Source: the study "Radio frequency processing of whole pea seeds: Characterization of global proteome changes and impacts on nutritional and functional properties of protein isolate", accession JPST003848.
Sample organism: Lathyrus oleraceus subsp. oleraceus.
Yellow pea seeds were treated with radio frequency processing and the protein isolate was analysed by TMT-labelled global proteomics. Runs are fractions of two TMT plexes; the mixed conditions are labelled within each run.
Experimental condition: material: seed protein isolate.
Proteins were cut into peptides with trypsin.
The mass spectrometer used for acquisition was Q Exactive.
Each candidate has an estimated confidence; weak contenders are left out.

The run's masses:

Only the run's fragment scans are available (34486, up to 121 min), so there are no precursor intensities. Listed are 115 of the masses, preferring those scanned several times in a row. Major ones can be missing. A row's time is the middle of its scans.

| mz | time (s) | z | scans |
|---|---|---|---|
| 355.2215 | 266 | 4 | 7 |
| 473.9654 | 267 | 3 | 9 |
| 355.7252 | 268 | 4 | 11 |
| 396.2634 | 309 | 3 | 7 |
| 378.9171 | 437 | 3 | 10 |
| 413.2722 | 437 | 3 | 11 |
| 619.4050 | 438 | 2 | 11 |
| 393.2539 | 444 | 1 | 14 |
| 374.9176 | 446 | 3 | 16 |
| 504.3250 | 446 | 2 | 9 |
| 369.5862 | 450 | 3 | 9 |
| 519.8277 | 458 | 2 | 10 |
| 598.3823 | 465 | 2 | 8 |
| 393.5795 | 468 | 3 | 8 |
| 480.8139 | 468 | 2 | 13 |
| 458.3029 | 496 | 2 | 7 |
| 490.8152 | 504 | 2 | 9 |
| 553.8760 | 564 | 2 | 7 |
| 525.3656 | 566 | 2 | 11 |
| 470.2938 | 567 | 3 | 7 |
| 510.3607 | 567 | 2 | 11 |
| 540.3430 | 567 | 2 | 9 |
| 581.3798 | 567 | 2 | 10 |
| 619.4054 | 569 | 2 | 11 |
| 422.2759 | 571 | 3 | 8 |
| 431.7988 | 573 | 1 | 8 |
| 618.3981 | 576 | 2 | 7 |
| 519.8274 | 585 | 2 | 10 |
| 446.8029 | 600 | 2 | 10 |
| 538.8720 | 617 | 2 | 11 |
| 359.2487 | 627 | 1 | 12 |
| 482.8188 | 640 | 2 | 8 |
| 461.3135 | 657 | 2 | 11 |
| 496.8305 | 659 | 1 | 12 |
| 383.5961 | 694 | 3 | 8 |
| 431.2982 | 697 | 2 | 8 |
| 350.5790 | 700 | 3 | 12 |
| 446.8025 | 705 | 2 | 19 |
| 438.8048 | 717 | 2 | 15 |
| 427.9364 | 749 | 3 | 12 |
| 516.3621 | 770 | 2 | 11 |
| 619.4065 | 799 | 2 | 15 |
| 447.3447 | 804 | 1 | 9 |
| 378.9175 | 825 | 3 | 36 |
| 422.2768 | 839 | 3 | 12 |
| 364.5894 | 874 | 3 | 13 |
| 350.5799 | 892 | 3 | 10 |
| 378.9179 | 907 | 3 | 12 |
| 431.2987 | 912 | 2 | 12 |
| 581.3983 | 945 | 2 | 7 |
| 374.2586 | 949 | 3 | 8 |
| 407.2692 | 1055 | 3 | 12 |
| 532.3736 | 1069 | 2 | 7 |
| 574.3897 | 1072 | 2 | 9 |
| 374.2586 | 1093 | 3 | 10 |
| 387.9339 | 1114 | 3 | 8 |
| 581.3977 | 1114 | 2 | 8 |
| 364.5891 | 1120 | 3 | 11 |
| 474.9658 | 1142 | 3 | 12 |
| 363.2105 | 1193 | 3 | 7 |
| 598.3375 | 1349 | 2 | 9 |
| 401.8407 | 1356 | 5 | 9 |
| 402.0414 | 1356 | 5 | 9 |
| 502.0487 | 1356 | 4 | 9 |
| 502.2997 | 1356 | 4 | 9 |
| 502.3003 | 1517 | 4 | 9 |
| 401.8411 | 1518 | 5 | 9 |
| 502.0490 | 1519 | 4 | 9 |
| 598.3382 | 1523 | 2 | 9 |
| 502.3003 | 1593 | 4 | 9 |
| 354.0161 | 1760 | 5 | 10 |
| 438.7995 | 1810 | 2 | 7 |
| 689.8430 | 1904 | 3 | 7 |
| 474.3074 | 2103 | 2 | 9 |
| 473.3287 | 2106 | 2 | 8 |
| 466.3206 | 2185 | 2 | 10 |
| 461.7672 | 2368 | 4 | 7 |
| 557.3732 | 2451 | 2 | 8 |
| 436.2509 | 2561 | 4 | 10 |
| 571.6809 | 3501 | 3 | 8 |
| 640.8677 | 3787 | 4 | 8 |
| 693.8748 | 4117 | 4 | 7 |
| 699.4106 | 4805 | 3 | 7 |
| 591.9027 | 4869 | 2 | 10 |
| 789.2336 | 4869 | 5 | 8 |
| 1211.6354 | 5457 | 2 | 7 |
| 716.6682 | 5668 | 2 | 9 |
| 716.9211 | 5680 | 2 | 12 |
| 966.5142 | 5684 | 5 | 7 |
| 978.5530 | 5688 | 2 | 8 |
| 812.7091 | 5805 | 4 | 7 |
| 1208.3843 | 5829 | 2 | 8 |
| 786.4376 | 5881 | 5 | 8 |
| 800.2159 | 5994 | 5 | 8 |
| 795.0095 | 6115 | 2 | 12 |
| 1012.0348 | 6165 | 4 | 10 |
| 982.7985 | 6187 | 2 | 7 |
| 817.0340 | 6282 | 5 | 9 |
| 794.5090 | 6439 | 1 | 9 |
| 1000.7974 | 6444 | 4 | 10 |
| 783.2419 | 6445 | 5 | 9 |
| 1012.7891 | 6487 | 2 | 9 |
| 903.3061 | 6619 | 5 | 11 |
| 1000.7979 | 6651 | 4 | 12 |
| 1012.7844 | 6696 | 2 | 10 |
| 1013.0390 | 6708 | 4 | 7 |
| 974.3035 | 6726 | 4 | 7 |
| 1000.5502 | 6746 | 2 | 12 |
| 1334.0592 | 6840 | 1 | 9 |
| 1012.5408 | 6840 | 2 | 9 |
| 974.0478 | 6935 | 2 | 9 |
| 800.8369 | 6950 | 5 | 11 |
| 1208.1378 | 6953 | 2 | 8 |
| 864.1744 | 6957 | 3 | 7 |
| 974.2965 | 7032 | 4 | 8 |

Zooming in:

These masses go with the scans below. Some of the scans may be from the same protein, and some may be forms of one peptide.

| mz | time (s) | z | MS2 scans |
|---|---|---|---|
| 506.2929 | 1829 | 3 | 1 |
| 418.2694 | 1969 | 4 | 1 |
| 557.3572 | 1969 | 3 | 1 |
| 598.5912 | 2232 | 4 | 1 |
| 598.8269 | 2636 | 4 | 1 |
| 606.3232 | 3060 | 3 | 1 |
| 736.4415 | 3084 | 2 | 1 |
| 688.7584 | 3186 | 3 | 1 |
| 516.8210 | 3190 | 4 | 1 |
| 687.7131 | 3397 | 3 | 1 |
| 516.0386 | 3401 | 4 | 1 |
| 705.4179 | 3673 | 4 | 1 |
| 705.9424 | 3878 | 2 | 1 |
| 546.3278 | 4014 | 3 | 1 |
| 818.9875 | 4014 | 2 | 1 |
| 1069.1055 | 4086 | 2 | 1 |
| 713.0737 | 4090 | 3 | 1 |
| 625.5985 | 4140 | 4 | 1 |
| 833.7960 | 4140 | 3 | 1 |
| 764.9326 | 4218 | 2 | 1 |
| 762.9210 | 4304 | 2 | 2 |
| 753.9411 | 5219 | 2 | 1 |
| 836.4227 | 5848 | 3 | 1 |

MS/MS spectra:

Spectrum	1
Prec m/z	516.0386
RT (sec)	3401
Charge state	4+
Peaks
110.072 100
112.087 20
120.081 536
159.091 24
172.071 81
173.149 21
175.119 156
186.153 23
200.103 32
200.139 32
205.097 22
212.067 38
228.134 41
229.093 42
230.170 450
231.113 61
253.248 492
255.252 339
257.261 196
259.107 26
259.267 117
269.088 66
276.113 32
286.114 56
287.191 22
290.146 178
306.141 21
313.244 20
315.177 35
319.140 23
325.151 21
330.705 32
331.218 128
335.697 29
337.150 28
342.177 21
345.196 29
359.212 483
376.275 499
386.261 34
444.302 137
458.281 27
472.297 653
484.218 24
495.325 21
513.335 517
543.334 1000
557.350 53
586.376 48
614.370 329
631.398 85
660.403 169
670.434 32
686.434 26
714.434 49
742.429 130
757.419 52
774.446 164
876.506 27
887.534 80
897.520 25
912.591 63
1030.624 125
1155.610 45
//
Likeliest peptide: (tmt)-ELAAQFGNNLNFHK(tmt) 99%
From: UDP-glucose 4-epimerase (KIW84_025439, A0A9D5BDK5)
Ions assigned: immonium H at 110.07 | immonium F at 120.08 | int. GN at 172.07 | int. AQ at 200.10 | int. NL-CO at 200.14 | int. FG at 205.10 | int. NL at 228.13 | int. NN at 229.09 | cleaved tag at 230.17 | int. GNN at 286.11 | int. FGN at 319.14 | y_3^2 at 330.71 | a_1 at 331.22 | int. NNL at 342.18 | b_1 at 359.21 | y_1 at 376.28 | a_2 at 444.30 | b_2 at 472.30 | y_2-H2O at 495.33 | y_2 at 513.34 | b_3 at 543.33 | a_4 at 586.38 | b_4 at 614.37 | y_3 at 660.40 | a_5 at 714.43 | b_5 at 742.43 | y_4-NH3 at 757.42 | y_4 at 774.45 | y_5 at 887.53 | y_8-NH3 at 1155.61

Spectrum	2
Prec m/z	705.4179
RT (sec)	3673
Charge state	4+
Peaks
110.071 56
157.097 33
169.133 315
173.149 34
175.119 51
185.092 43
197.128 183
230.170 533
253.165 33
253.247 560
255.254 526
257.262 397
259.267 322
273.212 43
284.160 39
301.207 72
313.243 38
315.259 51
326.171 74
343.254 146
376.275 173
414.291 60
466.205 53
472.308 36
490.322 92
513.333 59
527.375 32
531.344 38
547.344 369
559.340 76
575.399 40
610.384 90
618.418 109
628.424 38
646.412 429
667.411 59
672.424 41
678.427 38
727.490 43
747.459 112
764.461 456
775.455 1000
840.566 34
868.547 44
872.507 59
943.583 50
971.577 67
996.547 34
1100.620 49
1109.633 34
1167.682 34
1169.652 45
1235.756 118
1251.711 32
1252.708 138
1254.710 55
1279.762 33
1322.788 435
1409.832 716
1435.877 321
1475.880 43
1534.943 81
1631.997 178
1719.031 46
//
Likeliest peptide: (tmt)-LFGVEPVESPVLSGGK(tmt)PGPHK(tmt) 99%
From: Cysteine synthase (KIW84_046431, A0A9D5AYL8)
Ions assigned: immonium H at 110.07 | int. GV at 157.10 | int. PV-CO at 169.13 | int. SP at 185.09 | int. PV at 197.13 | cleaved tag at 230.17 | int. SPV at 284.16 | a_1 at 315.26 | int. VEP at 326.17 | b_1 at 343.25 | y_1 at 376.28 | b_2-H2O at 472.31 | b_2 at 490.32 | y_2 at 513.33 | b_3 at 547.34 | int. SGGK(tmt) at 559.34 | y_3 at 610.38 | a_4 at 618.42 | b_4 at 646.41 | y_4 at 667.41 | a_5 at 747.46 | y_5 at 764.46 | b_5 at 775.46 | b_6 at 872.51 | a_7 at 943.58 | b_7 at 971.58 | b_8 at 1100.62 | y_8 at 1235.76 | y_9 at 1322.79 | parent^2 at 1409.83 | y_10 at 1435.88 | y_11 at 1534.94 | y_12 at 1632.00 | y_13 at 1719.03

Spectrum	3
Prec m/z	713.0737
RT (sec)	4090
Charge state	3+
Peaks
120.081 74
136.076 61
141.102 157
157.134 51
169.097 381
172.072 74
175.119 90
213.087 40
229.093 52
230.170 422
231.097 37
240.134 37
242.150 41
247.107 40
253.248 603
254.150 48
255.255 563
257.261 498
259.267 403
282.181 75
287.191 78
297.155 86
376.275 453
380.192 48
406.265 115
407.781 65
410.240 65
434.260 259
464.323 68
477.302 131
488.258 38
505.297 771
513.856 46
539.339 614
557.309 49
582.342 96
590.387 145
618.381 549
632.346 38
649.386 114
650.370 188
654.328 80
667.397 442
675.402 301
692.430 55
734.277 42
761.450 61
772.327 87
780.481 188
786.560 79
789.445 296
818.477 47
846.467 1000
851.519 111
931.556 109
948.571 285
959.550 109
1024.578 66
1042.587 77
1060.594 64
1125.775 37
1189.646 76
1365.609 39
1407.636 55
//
Likeliest peptide: (tmt)-GFAIGNGLTEPAIQYK(tmt) 99%
From: Carboxypeptidase (KIW84_064906, A0A9D4WDI8)
Ions assigned: immonium F at 120.08 | immonium Y at 136.08 | int. PA-CO at 141.10 | int. PA at 169.10 | int. GN at 172.07 | int. TE-H2O at 213.09 | int. GNG at 229.09 | cleaved tag at 230.17 | int. TE at 231.10 | int. IQ at 242.15 | int. PAI at 282.18 | b_1 at 287.19 | y_1 at 376.28 | a_2 at 406.27 | int. PAIQ at 410.24 | b_2 at 434.26 | a_3 at 477.30 | b_3 at 505.30 | y_2 at 539.34 | a_4 at 590.39 | b_4 at 618.38 | y_3-H2O at 649.39 | y_3-NH3 at 650.37 | y_3 at 667.40 | b_5 at 675.40 | a_6 at 761.45 | y_4 at 780.48 | b_6 at 789.45 | a_7 at 818.48 | b_7 at 846.47 | y_5 at 851.52 | a_8 at 931.56 | y_6 at 948.57 | b_8 at 959.55 | b_9-H2O at 1042.59 | b_9 at 1060.59 | b_10 at 1189.65

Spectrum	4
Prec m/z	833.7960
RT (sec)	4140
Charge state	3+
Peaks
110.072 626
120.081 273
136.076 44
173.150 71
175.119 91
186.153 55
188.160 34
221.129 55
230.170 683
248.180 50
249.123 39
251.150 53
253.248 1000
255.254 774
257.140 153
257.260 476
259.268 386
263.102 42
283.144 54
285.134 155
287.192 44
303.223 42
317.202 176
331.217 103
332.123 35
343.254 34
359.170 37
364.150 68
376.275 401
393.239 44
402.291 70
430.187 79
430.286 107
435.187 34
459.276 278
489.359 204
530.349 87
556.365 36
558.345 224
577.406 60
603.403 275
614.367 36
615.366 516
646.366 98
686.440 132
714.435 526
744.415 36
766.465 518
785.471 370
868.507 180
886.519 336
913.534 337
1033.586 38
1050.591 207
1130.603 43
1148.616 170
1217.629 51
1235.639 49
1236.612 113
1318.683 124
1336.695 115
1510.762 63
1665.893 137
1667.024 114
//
Likeliest peptide: (tmt)-TQVGVATFDSTIHFYNLK(tmt) 99%
From: Protein transport protein Sec24-like At4g32640 (KIW84_066222, A0A9D4WF72)
Ions assigned: immonium H at 110.07 | immonium F at 120.08 | immonium Y at 136.08 | int. TF-CO at 221.13 | cleaved tag at 230.17 | int. TF at 249.12 | int. IH at 251.15 | int. HF-CO at 257.14 | int. FD at 263.10 | int. HF at 285.13 | a_1 at 303.22 | b_1 at 331.22 | int. TFD at 364.15 | y_1 at 376.28 | int. ATFD at 435.19 | b_2 at 459.28 | y_2 at 489.36 | a_3 at 530.35 | b_3 at 558.35 | y_3 at 603.40 | b_4 at 615.37 | a_5 at 686.44 | b_5 at 714.44 | y_4 at 766.47 | b_6 at 785.47 | b_7-H2O at 868.51 | b_7 at 886.52 | y_5 at 913.53 | b_8 at 1033.59 | y_6 at 1050.59 | b_9-H2O at 1130.60 | b_9 at 1148.62 | b_10-H2O at 1217.63 | b_10 at 1235.64 | b_11-H2O at 1318.68 | b_11 at 1336.70

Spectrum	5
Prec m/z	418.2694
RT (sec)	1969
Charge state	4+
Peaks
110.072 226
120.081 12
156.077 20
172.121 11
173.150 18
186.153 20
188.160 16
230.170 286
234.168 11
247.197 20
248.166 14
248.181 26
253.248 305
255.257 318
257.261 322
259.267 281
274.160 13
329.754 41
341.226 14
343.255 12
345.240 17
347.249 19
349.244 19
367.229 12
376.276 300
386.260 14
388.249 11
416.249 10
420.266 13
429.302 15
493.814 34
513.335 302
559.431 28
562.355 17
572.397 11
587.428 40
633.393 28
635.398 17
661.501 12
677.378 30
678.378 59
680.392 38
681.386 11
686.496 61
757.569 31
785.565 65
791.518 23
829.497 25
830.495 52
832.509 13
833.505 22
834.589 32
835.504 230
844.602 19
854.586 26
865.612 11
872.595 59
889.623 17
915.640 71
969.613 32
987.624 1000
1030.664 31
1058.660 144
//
Likeliest peptide: (tmt)-K(tmt)VVSDAVHK(tmt) 99%
From: Low-temperature-induced 65 kDa protein (KIW84_012911, A0A9D5BIT4)
Ions assigned: immonium H at 110.07 | cleaved tag at 230.17 | y_1 at 376.28 | y_2 at 513.34 | a_1 at 559.43 | b_1 at 587.43 | b_2 at 686.50 | a_3 at 757.57 | b_3 at 785.57 | a_4 at 844.60 | b_4-H2O at 854.59 | b_4 at 872.60 | b_5-H2O at 969.61 | b_5 at 987.62 | a_6 at 1030.66 | b_6 at 1058.66

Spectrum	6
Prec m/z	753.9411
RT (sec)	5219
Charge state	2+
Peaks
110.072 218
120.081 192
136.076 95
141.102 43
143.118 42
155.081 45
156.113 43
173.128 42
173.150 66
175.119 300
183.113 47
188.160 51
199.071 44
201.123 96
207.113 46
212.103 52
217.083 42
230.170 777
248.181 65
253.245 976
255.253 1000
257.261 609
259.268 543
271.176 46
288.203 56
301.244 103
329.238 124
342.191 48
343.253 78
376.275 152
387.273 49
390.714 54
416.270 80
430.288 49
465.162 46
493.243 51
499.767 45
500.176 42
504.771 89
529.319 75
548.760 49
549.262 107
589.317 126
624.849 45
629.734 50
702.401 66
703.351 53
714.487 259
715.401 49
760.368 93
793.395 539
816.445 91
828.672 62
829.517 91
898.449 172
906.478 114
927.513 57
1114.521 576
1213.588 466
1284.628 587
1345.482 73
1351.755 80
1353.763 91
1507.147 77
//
Likeliest peptide: (tmt)-VSFDDILTVLR 99%
From: EF-hand domain-containing protein (KIW84_040301, A0A9D4X6Q5)
Ions assigned: immonium F at 120.08 | y_1 at 175.12 | cleaved tag at 230.17 | y_2-NH3 at 271.18 | y_2 at 288.20 | a_1 at 301.24 | b_1 at 329.24 | y_3 at 387.27 | b_2 at 416.27 | y_6 at 714.49 | b_5 at 793.40 | y_7 at 829.52 | b_6 at 906.48 | y_8-NH3 at 927.51

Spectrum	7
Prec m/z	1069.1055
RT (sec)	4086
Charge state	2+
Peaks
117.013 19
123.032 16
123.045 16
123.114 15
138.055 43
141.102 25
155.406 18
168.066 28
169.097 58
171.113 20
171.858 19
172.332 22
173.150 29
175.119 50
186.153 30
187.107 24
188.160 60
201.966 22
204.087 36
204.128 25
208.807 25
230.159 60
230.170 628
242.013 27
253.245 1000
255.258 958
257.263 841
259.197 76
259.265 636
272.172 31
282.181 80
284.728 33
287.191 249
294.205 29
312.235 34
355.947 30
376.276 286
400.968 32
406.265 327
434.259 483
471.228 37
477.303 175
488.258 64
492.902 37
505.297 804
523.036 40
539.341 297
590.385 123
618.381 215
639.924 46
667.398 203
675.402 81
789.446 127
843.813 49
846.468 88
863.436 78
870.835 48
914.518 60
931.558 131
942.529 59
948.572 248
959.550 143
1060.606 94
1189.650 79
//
Same neutral mass as scan 3, at another charge and at about the same time. The peaks in common include that scan's b_7, b_8, b_9, b_10, y_1, y_2, y_3 and y_6.
Likeliest peptide: (tmt)-GFAIGNGLTEPAIQYK(tmt) 99%
From: Carboxypeptidase (KIW84_064906, A0A9D4WDI8)
Ions assigned: int. PA-CO at 141.10 | int. PA at 169.10 | int. IG at 171.11 | cleaved tag at 230.17 | a_1 at 259.20 | int. PAI at 282.18 | b_1 at 287.19 | y_1 at 376.28 | a_2 at 406.27 | b_2 at 434.26 | a_3 at 477.30 | b_3 at 505.30 | y_2 at 539.34 | a_4 at 590.39 | b_4 at 618.38 | y_3 at 667.40 | b_5 at 675.40 | b_6 at 789.45 | b_7 at 846.47 | a_8 at 931.56 | b_8-NH3 at 942.53 | y_6 at 948.57 | b_8 at 959.55 | b_9 at 1060.61 | b_10 at 1189.65

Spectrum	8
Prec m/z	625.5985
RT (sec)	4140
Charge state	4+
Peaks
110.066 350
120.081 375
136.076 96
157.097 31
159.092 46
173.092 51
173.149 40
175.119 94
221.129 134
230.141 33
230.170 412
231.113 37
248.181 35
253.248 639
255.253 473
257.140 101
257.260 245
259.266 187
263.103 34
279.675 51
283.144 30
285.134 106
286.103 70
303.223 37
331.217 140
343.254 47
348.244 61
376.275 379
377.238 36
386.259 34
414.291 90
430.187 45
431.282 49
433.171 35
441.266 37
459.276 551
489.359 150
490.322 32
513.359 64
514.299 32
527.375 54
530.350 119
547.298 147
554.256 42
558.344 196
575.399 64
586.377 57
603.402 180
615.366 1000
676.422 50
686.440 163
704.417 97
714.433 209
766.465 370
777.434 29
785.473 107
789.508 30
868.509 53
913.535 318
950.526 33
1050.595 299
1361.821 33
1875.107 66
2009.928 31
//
Same neutral mass as scan 4, in a different charge state and at about the same time. The peaks in common include scan 4's b_5, b_6, y_1, y_2, y_3, y_4, y_5 and y_6.
Likeliest peptide: (tmt)-TQVGVATFDSTIHFYNLK(tmt) 99%
From: Protein transport protein Sec24-like At4g32640 (KIW84_066222, A0A9D4WF72)
Ions assigned: immonium F at 120.08 | immonium Y at 136.08 | int. VG at 157.10 | int. AT at 173.09 | cleaved tag at 230.17 | int. HF-CO at 257.14 | int. FD at 263.10 | int. HF at 285.13 | a_1 at 303.22 | b_1 at 331.22 | y_1 at 376.28 | a_2 at 431.28 | b_2-H2O at 441.27 | b_2 at 459.28 | y_2 at 489.36 | a_3 at 530.35 | b_3 at 558.34 | y_3-NH3 at 586.38 | y_3 at 603.40 | b_4 at 615.37 | a_5 at 686.44 | b_5 at 714.43 | y_4 at 766.47 | b_6 at 785.47 | b_7-H2O at 868.51 | y_5 at 913.54 | y_6 at 1050.60

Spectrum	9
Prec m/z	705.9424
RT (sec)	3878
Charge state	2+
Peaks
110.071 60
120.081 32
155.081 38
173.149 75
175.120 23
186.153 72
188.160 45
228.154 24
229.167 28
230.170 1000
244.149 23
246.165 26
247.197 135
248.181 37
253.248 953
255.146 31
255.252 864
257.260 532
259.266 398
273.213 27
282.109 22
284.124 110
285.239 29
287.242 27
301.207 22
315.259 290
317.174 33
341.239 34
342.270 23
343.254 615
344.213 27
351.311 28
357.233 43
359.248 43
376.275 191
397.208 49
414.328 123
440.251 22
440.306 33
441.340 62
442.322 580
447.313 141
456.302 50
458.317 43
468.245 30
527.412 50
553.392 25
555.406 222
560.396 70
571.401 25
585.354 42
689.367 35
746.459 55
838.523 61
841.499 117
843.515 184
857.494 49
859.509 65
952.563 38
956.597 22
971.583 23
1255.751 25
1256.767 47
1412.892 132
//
Likeliest peptide: (tmt)-IPQLPADAK(tmt) 95%
From: Protein TIC 55, chloroplastic (TIC55, O49931)
Ions assigned: cleaved tag at 230.17 | a_1 at 315.26 | b_1 at 343.25 | y_1-NH3 at 359.25 | y_1 at 376.28 | b_2 at 440.31 | y_2 at 447.31 | y_6 at 843.52

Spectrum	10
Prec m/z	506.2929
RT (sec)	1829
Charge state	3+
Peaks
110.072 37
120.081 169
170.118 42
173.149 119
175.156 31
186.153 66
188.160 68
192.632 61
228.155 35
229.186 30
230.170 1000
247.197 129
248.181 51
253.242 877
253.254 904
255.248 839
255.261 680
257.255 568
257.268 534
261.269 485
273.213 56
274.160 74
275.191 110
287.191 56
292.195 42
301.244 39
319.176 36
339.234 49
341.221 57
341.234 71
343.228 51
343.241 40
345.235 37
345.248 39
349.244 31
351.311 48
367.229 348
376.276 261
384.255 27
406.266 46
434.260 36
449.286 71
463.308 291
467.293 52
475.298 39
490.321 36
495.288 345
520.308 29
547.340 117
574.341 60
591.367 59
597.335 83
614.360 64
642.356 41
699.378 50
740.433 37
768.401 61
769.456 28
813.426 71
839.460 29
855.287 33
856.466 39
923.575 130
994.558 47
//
Likeliest peptide: (tmt)-HQFGNLQSK(tmt) 99%
From: TMEM205-like domain-containing protein (KIW84_064438, A0A9D5A871)
Ions assigned: immonium H at 110.07 | immonium F at 120.08 | cleaved tag at 230.17 | a_1 at 339.23 | b_1 at 367.23 | y_1 at 376.28 | y_2 at 463.31 | a_2 at 467.29 | b_2 at 495.29 | y_3-NH3 at 574.34 | y_3 at 591.37 | a_3 at 614.36 | b_3 at 642.36 | b_4 at 699.38 | b_5 at 813.43

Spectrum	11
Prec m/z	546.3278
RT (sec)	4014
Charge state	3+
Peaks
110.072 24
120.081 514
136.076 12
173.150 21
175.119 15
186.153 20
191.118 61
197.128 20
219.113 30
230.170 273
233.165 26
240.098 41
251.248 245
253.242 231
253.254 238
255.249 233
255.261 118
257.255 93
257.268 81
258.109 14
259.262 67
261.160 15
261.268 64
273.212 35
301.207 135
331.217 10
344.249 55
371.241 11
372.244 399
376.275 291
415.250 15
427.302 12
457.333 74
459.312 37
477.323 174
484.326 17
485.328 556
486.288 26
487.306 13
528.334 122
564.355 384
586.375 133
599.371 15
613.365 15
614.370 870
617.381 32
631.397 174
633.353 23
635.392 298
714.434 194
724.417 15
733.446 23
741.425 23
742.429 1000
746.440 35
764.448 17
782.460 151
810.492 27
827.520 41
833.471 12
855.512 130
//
Likeliest peptide: (tmt)-AALEQIFASTK(tmt) 99%
From: UDP-glucose 4-epimerase (KIW84_025439, A0A9D5BDK5)
Ions assigned: immonium F at 120.08 | int. FA-CO at 191.12 | int. FA at 219.11 | cleaved tag at 230.17 | int. IF-CO at 233.17 | int. EQ-H2O at 240.10 | int. EQ at 258.11 | int. IF at 261.16 | a_1 at 273.21 | b_1 at 301.21 | a_2 at 344.25 | b_2 at 372.24 | y_1 at 376.28 | a_3 at 457.33 | y_2-H2O at 459.31 | y_2 at 477.32 | b_3 at 485.33 | y_3 at 564.36 | a_4 at 586.38 | b_4 at 614.37 | y_4-H2O at 617.38 | y_4 at 635.39 | a_5 at 714.43 | b_5-H2O at 724.42 | b_5 at 742.43 | y_5-H2O at 764.45 | y_5 at 782.46 | a_6 at 827.52 | b_6 at 855.51

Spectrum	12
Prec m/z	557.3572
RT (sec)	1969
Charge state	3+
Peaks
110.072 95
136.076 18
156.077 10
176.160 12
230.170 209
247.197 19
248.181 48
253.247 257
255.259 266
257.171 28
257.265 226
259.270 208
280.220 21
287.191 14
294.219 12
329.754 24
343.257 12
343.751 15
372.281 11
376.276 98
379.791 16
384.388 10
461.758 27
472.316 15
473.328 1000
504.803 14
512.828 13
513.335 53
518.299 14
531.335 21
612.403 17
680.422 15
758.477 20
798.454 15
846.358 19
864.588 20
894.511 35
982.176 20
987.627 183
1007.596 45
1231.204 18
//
Same neutral mass as scan 5, in a different charge state and at about the same time. Recurring here: that scan's b_5, y_1 and y_2.
Likeliest peptide: (tmt)-K(tmt)VVSDAVHK(tmt) 99%
From: Low-temperature-induced 65 kDa protein (KIW84_012911, A0A9D5BIT4)
Ions assigned: immonium H at 110.07 | cleaved tag at 230.17 | y_2^2 at 257.17 | b_1^2 at 294.22 | b_2^2 at 343.75 | y_1 at 376.28 | y_2 at 513.34 | y_3 at 612.40 | b_5 at 987.63

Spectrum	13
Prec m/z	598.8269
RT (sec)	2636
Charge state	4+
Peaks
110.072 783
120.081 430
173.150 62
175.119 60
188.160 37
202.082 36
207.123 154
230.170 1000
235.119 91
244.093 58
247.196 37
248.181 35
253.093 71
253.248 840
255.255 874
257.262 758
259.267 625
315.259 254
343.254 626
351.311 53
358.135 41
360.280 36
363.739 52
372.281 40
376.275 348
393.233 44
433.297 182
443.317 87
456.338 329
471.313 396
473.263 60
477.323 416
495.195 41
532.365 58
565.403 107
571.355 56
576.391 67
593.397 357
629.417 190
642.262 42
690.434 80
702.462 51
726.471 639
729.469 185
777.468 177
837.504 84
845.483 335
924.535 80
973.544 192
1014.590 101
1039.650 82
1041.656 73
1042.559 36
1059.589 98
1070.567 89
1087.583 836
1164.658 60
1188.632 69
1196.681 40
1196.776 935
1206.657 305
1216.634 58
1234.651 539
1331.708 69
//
Likeliest peptide: (tmt)-IIHHDQNFPHFSNVTK(tmt) 99%
From: Low-temperature-induced 65 kDa protein (KIW84_012911, A0A9D5BIT4)
Ions assigned: immonium H at 110.07 | immonium F at 120.08 | int. SN at 202.08 | int. PH-CO at 207.12 | cleaved tag at 230.17 | int. PH at 235.12 | int. DQ at 244.09 | int. HD at 253.09 | a_1 at 315.26 | b_1 at 343.25 | int. DQN at 358.14 | y_1 at 376.28 | b_2 at 456.34 | y_2 at 477.32 | int. HDQN at 495.20 | a_3 at 565.40 | y_3 at 576.39 | b_3 at 593.40 | y_4 at 690.43 | y_5 at 777.47 | b_5 at 845.48 | y_6 at 924.54 | b_6 at 973.54 | a_7 at 1059.59 | b_7-NH3 at 1070.57 | b_7 at 1087.58 | a_8 at 1206.66 | b_8-H2O at 1216.63 | b_8 at 1234.65 | b_9 at 1331.71

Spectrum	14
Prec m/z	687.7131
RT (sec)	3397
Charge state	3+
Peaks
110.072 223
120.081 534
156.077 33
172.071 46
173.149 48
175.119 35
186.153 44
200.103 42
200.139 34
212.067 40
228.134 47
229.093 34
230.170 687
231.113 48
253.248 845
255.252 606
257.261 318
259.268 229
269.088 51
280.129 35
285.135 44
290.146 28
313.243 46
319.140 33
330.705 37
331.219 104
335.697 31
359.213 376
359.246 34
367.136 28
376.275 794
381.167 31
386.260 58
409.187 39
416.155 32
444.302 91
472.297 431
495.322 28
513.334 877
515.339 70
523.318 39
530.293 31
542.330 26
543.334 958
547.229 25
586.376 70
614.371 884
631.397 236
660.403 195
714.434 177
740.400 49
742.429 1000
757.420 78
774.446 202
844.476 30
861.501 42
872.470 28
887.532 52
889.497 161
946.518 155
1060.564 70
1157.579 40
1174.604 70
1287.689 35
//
Same neutral mass as scan 1, at another charge and at about the same time. The peaks in common include that scan's b_4, b_5, y_1, y_2, y_3, y_3^2, y_4 and y_5.
Likeliest peptide: (tmt)-ELAAQFGNNLNFHK(tmt) 99%
From: UDP-glucose 4-epimerase (KIW84_025439, A0A9D5BDK5)
Ions assigned: immonium H at 110.07 | immonium F at 120.08 | int. GN at 172.07 | int. AQ at 200.10 | int. NL-CO at 200.14 | int. NL at 228.13 | int. NN at 229.09 | cleaved tag at 230.17 | int. FH at 285.14 | int. FGN at 319.14 | y_3^2 at 330.71 | a_1 at 331.22 | b_1 at 359.21 | y_1-NH3 at 359.25 | y_1 at 376.28 | a_2 at 444.30 | b_2 at 472.30 | y_2-H2O at 495.32 | y_2 at 513.33 | a_3 at 515.34 | b_3 at 543.33 | a_4 at 586.38 | b_4 at 614.37 | y_3 at 660.40 | a_5 at 714.43 | b_5 at 742.43 | y_4-NH3 at 757.42 | y_4 at 774.45 | a_6 at 861.50 | b_6-NH3 at 872.47 | y_5 at 887.53 | b_6 at 889.50 | b_7 at 946.52 | b_8 at 1060.56 | b_9-NH3 at 1157.58 | b_9 at 1174.60 | b_10 at 1287.69

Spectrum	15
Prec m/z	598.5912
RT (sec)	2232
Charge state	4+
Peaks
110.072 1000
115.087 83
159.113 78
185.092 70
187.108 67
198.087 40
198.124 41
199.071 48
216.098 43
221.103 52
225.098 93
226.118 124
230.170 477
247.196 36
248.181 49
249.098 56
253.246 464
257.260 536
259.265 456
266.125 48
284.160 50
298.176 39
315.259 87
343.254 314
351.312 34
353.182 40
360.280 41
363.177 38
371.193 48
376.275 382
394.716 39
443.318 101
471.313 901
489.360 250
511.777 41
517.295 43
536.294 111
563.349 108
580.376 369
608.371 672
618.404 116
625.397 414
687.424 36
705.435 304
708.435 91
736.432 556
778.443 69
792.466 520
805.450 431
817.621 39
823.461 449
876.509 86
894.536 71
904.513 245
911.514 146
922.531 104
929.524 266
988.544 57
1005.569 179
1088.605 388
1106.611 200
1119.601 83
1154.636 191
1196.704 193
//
Likeliest peptide: (tmt)-LQHQSVTTLPQHSSEIK(tmt) 99%
From: Low-temperature-induced 65 kDa protein (KIW84_012911, A0A9D5BIT4)
Ions assigned: immonium H at 110.07 | int. SV-CO at 159.11 | int. SV at 187.11 | int. QS-H2O at 198.09 | int. PQ-CO at 198.12 | int. QS at 216.10 | int. HS at 225.10 | int. PQ at 226.12 | cleaved tag at 230.17 | int. QH at 266.13 | a_1 at 315.26 | b_1 at 343.25 | int. PQH at 363.18 | y_1 at 376.28 | a_2 at 443.32 | b_2 at 471.31 | y_2 at 489.36 | a_3 at 580.38 | b_3 at 608.37 | y_3 at 618.40 | y_4-H2O at 687.42 | y_4 at 705.44 | a_4 at 708.44 | b_4 at 736.43 | y_5 at 792.47 | b_5-H2O at 805.45 | b_5 at 823.46 | a_6 at 894.54 | b_6-H2O at 904.51 | y_6-H2O at 911.51 | b_6 at 922.53 | y_6 at 929.52 | b_7-H2O at 1005.57 | b_8-H2O at 1106.61 | y_8 at 1154.64

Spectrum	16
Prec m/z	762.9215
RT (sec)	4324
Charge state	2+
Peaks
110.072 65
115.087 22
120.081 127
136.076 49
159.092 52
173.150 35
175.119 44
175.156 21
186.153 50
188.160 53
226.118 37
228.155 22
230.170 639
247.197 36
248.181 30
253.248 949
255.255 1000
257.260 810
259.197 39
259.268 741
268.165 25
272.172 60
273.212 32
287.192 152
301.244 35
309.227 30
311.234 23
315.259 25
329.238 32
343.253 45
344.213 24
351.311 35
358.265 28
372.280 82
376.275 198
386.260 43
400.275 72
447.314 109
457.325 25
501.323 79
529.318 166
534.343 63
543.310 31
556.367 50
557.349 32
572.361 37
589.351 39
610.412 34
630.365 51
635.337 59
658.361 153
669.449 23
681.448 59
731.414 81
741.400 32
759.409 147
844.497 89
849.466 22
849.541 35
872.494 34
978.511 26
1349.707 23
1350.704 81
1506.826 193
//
Likeliest peptide: unassigned

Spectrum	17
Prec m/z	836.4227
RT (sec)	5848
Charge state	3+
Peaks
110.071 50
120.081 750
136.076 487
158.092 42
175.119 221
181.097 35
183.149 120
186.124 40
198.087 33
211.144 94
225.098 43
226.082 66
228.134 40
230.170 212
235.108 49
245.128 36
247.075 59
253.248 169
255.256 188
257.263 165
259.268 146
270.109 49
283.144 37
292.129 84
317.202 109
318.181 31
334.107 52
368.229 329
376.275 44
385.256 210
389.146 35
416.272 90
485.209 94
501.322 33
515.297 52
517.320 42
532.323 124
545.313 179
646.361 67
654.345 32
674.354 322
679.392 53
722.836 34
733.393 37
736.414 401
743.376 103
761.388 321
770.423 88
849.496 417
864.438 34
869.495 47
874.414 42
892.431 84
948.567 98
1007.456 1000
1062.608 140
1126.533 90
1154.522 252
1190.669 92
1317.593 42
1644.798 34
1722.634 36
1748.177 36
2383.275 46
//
Likeliest peptide: (tmt)-SVEESMDFYQNVLGFFPIR 99%
From: VOC domain-containing protein (KIW84_077051, A0A9D4W0Z9)
Ions assigned: immonium F at 120.08 | immonium Y at 136.08 | y_1-NH3 at 158.09 | y_1 at 175.12 | int. PI-CO at 183.15 | int. PI at 211.14 | cleaved tag at 230.17 | int. FP at 245.13 | int. MD at 247.08 | int. YQ at 292.13 | b_1 at 317.20 | int. LGF at 318.18 | int. SMD at 334.11 | y_3-NH3 at 368.23 | y_3 at 385.26 | b_2 at 416.27 | y_4-NH3 at 515.30 | a_3 at 517.32 | y_4 at 532.32 | b_3 at 545.31 | a_4 at 646.36 | b_4 at 674.35 | y_5 at 679.39 | a_5 at 733.39 | y_6 at 736.41 | b_5-H2O at 743.38 | b_5 at 761.39 | y_7 at 849.50 | a_6 at 864.44 | b_6-H2O at 874.41 | b_6 at 892.43 | y_8 at 948.57 | b_7 at 1007.46 | y_9 at 1062.61 | a_8 at 1126.53 | b_8 at 1154.52 | y_10 at 1190.67 | b_9 at 1317.59

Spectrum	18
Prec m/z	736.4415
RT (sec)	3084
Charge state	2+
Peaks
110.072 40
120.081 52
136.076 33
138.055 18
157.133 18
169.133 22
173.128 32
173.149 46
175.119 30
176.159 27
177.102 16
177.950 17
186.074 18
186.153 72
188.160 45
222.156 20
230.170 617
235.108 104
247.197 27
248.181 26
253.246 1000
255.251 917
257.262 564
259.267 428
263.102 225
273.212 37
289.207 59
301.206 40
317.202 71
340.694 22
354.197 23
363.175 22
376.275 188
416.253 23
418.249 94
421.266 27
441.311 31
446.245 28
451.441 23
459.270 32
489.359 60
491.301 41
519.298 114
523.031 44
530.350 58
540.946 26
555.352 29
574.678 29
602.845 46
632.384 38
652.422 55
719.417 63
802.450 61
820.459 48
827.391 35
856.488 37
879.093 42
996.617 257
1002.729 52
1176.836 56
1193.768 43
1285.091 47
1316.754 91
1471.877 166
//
Likeliest peptide: (tmt)-STTLSTYLK(tmt) 90%
From: TMEM205-like domain-containing protein (KIW84_064438, A0A9D5A871)
Ions assigned: immonium Y at 136.08 | cleaved tag at 230.17 | a_1 at 289.21 | b_1 at 317.20 | y_1 at 376.28 | b_2 at 418.25 | y_2 at 489.36 | a_3 at 491.30 | b_3 at 519.30 | b_4 at 632.38 | y_3 at 652.42 | b_5 at 719.42 | b_6-H2O at 802.45 | b_6 at 820.46 | parent at 1471.88

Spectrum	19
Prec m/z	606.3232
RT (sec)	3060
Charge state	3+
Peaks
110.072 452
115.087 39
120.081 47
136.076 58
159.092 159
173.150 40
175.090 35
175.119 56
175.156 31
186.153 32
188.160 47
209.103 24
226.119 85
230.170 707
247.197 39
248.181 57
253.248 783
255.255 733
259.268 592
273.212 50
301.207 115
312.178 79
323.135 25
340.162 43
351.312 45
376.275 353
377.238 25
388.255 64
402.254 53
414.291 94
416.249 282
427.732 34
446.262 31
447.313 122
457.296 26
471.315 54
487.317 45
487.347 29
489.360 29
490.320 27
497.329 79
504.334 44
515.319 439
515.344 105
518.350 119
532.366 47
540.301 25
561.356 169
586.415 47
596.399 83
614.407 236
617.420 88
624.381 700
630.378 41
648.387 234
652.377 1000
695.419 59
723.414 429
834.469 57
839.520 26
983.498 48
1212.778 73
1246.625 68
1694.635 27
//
Likeliest peptide: (tmt)-WVHAMEWSGQK(tmt) 99%
From: Carboxypeptidase (KIW84_064906, A0A9D4WDI8)
Ions assigned: immonium H at 110.07 | immonium W at 159.09 | int. HA at 209.10 | cleaved tag at 230.17 | y_1 at 376.28 | a_1 at 388.26 | b_1 at 416.25 | b_5^2 at 427.73 | y_2 at 504.33 | b_2 at 515.32 | y_3 at 561.36 | a_3 at 624.38 | y_4-H2O at 630.38 | y_4 at 648.39 | b_3 at 652.38 | a_4 at 695.42 | b_4 at 723.41 | y_5 at 834.47 | b_6 at 983.50

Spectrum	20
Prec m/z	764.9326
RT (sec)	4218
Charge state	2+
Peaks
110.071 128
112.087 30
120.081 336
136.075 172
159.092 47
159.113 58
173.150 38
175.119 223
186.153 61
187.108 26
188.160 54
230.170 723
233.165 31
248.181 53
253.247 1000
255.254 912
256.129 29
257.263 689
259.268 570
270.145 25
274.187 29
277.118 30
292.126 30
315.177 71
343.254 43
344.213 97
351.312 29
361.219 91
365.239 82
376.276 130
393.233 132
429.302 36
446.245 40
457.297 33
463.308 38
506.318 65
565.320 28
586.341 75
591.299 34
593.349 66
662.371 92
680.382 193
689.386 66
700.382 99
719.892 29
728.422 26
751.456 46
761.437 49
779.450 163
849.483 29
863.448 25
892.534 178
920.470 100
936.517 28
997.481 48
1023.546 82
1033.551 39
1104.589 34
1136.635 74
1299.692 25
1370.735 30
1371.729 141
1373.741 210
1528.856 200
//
Likeliest peptide: (tmt)-YLSSVLFESVR 99%
From: Cysteine synthase (KIW84_046431, A0A9D5AYL8)
Ions assigned: immonium R-NH3 at 112.09 | immonium F at 120.08 | immonium Y at 136.08 | y_1 at 175.12 | cleaved tag at 230.17 | y_2 at 274.19 | y_3 at 361.22 | a_1 at 365.24 | b_1 at 393.23 | b_2 at 506.32 | b_3 at 593.35 | b_4-H2O at 662.37 | b_4 at 680.38 | a_5 at 751.46 | b_5-H2O at 761.44 | b_5 at 779.45 | y_7 at 849.48 | b_6 at 892.53 | y_8 at 936.52 | y_9 at 1023.55 | y_10 at 1136.64 | parent at 1528.86

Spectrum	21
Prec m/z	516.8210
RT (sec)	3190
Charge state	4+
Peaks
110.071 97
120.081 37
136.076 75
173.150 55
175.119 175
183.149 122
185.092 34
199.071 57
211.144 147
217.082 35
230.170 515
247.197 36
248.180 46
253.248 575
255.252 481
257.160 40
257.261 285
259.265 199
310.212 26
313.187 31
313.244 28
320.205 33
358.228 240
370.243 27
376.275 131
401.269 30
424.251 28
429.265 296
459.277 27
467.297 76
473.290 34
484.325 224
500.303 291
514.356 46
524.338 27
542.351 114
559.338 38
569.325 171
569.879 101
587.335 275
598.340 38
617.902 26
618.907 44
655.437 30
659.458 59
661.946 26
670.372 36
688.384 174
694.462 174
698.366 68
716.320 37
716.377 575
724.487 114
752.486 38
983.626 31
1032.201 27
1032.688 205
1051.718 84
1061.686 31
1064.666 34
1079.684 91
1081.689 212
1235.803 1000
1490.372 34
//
Likeliest peptide: (tmt)-QAASEIPSK(tmt)PLPLVR 99%
From: Protein transport protein Sec24-like At4g32640 (KIW84_066222, A0A9D4WF72)
Ions assigned: y_1 at 175.12 | int. IP-CO at 183.15 | int. PS at 185.09 | int. SE-H2O at 199.07 | int. IP at 211.14 | int. SE at 217.08 | cleaved tag at 230.17 | y_2-NH3 at 257.16 | int. PLV at 310.21 | b_1 at 358.23 | y_3-NH3 at 370.24 | a_2 at 401.27 | b_2 at 429.27 | y_4-NH3 at 467.30 | y_4 at 484.33 | b_3 at 500.30 | int. PSK(tmt)-H2O at 524.34 | int. PSK(tmt) at 542.35 | a_4 at 559.34 | b_4-H2O at 569.33 | y_8^2 at 569.88 | b_4 at 587.34 | int. IPSK(tmt) at 655.44 | a_5 at 688.38 | y_6 at 694.46 | b_5-H2O at 698.37 | b_5 at 716.38 | int. PSK(tmt)PL at 752.49 | y_7 at 1051.72 | y_9 at 1235.80

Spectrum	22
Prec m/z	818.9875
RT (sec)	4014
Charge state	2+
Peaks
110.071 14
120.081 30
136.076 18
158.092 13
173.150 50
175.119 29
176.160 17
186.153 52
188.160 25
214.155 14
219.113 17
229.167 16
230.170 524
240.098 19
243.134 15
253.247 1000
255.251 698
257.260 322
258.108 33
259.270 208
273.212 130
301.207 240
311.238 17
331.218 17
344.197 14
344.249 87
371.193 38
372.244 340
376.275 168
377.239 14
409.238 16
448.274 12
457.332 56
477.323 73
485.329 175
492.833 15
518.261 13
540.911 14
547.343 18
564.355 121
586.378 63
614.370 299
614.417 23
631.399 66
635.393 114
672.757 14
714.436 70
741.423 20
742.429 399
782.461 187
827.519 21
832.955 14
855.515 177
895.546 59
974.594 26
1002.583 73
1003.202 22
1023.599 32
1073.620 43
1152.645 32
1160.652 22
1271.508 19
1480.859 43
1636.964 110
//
Same neutral mass as scan 11, in a different charge state and at about the same time. Recurring here: scan 11's b_4, b_5, b_6, y_1, y_2, y_3, y_4 and y_5.
Likeliest peptide: (tmt)-AALEQIFASTK(tmt) 99%
From: UDP-glucose 4-epimerase (KIW84_025439, A0A9D5BDK5)
Ions assigned: immonium F at 120.08 | int. FA at 219.11 | cleaved tag at 230.17 | int. EQ-H2O at 240.10 | int. LE at 243.13 | int. EQ at 258.11 | a_1 at 273.21 | b_1 at 301.21 | a_2 at 344.25 | int. LEQ at 371.19 | b_2 at 372.24 | y_1 at 376.28 | y_6^2 at 448.27 | a_3 at 457.33 | y_2 at 477.32 | b_3 at 485.33 | int. EQIF at 518.26 | y_3 at 564.36 | a_4 at 586.38 | b_4 at 614.37 | y_4 at 635.39 | a_5 at 714.44 | b_5 at 742.43 | y_5 at 782.46 | a_6 at 827.52 | b_6 at 855.52 | y_6 at 895.55 | b_7 at 1002.58 | y_7 at 1023.60 | b_8 at 1073.62 | y_8 at 1152.65 | b_9 at 1160.65 | parent at 1636.96

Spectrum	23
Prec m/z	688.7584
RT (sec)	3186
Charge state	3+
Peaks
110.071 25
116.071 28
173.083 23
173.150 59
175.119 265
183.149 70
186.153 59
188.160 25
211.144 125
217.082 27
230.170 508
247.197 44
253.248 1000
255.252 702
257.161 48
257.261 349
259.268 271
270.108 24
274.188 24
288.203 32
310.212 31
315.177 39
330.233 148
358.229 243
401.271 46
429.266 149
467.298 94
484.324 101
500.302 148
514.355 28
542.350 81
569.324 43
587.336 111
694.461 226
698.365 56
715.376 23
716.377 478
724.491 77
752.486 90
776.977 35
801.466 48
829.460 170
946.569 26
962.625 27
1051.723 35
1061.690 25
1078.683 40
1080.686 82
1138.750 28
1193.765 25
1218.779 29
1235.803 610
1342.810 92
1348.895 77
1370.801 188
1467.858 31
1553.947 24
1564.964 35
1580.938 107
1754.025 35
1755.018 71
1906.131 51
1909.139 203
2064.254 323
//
The same neutral mass as scan 21, at another charge and at about the same time. The peaks in common include scan 21's b_3, b_4, b_5, y_1, y_4, y_6, y_7 and y_9.
Likeliest peptide: (tmt)-QAASEIPSK(tmt)PLPLVR 99%
From: Protein transport protein Sec24-like At4g32640 (KIW84_066222, A0A9D4WF72)
Ions assigned: y_1 at 175.12 | int. IP-CO at 183.15 | int. IP at 211.14 | int. SE at 217.08 | cleaved tag at 230.17 | y_2-NH3 at 257.16 | y_2 at 274.19 | int. PLV at 310.21 | a_1 at 330.23 | b_1 at 358.23 | a_2 at 401.27 | b_2 at 429.27 | y_4-NH3 at 467.30 | y_4 at 484.32 | b_3 at 500.30 | int. PSK(tmt) at 542.35 | b_4-H2O at 569.32 | b_4 at 587.34 | y_6 at 694.46 | b_5-H2O at 698.37 | b_5 at 716.38 | int. PSK(tmt)PL at 752.49 | a_6 at 801.47 | b_6 at 829.46 | y_7 at 1051.72 | y_8 at 1138.75 | y_9-NH3 at 1218.78 | y_9 at 1235.80 | a_9 at 1342.81 | y_10 at 1348.90 | b_9 at 1370.80 | b_10 at 1467.86 | y_12 at 1564.96 | b_11 at 1580.94 | parent at 2064.25

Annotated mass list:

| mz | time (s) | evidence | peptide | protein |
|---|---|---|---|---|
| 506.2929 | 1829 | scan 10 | (tmt)-HQFGNLQSK(tmt) | TMEM205-like domain-containing protein (A0A9D5A871) |
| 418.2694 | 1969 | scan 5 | (tmt)-K(tmt)VVSDAVHK(tmt) | Low-temperature-induced 65 kDa protein (A0A9D5BIT4) |
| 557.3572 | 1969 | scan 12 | (tmt)-K(tmt)VVSDAVHK(tmt) | Low-temperature-induced 65 kDa protein (A0A9D5BIT4) |
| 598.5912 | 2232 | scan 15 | (tmt)-LQHQSVTTLPQHSSEIK(tmt) | Low-temperature-induced 65 kDa protein (A0A9D5BIT4) |
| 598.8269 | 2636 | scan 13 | (tmt)-IIHHDQNFPHFSNVTK(tmt) | Low-temperature-induced 65 kDa protein (A0A9D5BIT4) |
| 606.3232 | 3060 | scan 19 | (tmt)-WVHAMEWSGQK(tmt) | Carboxypeptidase (A0A9D4WDI8) |
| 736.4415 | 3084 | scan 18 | (tmt)-STTLSTYLK(tmt) | TMEM205-like domain-containing protein (A0A9D5A871) |
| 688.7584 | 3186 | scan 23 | (tmt)-QAASEIPSK(tmt)PLPLVR | Protein transport protein Sec24-like At4g32640 (A0A9D4WF72) |
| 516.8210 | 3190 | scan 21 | (tmt)-QAASEIPSK(tmt)PLPLVR | Protein transport protein Sec24-like At4g32640 (A0A9D4WF72) |
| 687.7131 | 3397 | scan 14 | (tmt)-ELAAQFGNNLNFHK(tmt) | UDP-glucose 4-epimerase (A0A9D5BDK5) |
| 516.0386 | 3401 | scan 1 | (tmt)-ELAAQFGNNLNFHK(tmt) | UDP-glucose 4-epimerase (A0A9D5BDK5) |
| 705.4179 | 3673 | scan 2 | (tmt)-LFGVEPVESPVLSGGK(tmt)PGPHK(tmt) | Cysteine synthase (A0A9D5AYL8) |
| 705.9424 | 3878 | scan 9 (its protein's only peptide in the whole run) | (tmt)-IPQLPADAK(tmt) | TIC55 (rests on one peptide) |
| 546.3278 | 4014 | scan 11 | (tmt)-AALEQIFASTK(tmt) | UDP-glucose 4-epimerase (A0A9D5BDK5) |
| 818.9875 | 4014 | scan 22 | (tmt)-AALEQIFASTK(tmt) | UDP-glucose 4-epimerase (A0A9D5BDK5) |
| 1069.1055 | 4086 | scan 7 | (tmt)-GFAIGNGLTEPAIQYK(tmt) | Carboxypeptidase (A0A9D4WDI8) |
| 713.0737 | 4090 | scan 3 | (tmt)-GFAIGNGLTEPAIQYK(tmt) | Carboxypeptidase (A0A9D4WDI8) |
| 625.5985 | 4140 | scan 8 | (tmt)-TQVGVATFDSTIHFYNLK(tmt) | Protein transport protein Sec24-like At4g32640 (A0A9D4WF72) |
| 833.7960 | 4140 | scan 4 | (tmt)-TQVGVATFDSTIHFYNLK(tmt) | Protein transport protein Sec24-like At4g32640 (A0A9D4WF72) |
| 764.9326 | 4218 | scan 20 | (tmt)-YLSSVLFESVR | Cysteine synthase (A0A9D5AYL8) |
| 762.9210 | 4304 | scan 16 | unknown | - |
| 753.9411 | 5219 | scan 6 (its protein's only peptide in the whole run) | (tmt)-VSFDDILTVLR | EF-hand domain-containing protein (A0A9D4X6Q5) (rests on one peptide) |
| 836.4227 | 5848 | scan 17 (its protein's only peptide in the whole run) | (tmt)-SVEESMDFYQNVLGFFPIR | VOC domain-containing protein (A0A9D4W0Z9) (rests on one peptide) |

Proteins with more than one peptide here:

- Scans 1, 11, 14 and 22: 2 peptides of UDP-glucose 4-epimerase (KIW84_025439, A0A9D5BDK5). These scans cover residues 89-102 and 109-119 of its 389 residues.
- Scans 2 and 20: 2 peptides of Cysteine synthase (KIW84_046431, A0A9D5AYL8). These scans cover residues 205-225 and 305-315 of its 325 residues.
- Scans 3, 7 and 19: 2 peptides of Carboxypeptidase (KIW84_064906, A0A9D4WDI8). These scans cover residues 249-264 and 420-430 of its 502 residues.
- Scans 4, 8, 21 and 23: 2 peptides of Protein transport protein Sec24-like At4g32640 (KIW84_066222, A0A9D4WF72). These scans cover residues 534-551 and 844-858 of its 1084 residues.
- Scans 5, 12, 13 and 15: 3 peptides of Low-temperature-induced 65 kDa protein (KIW84_012911, A0A9D5BIT4). These scans cover residues 268-283, 427-443 and 951-959 of its 1036 residues.
- Scans 10 and 18: 2 peptides of TMEM205-like domain-containing protein (KIW84_064438, A0A9D5A871). These scans cover residues 29-37 and 69-77 of its 208 residues.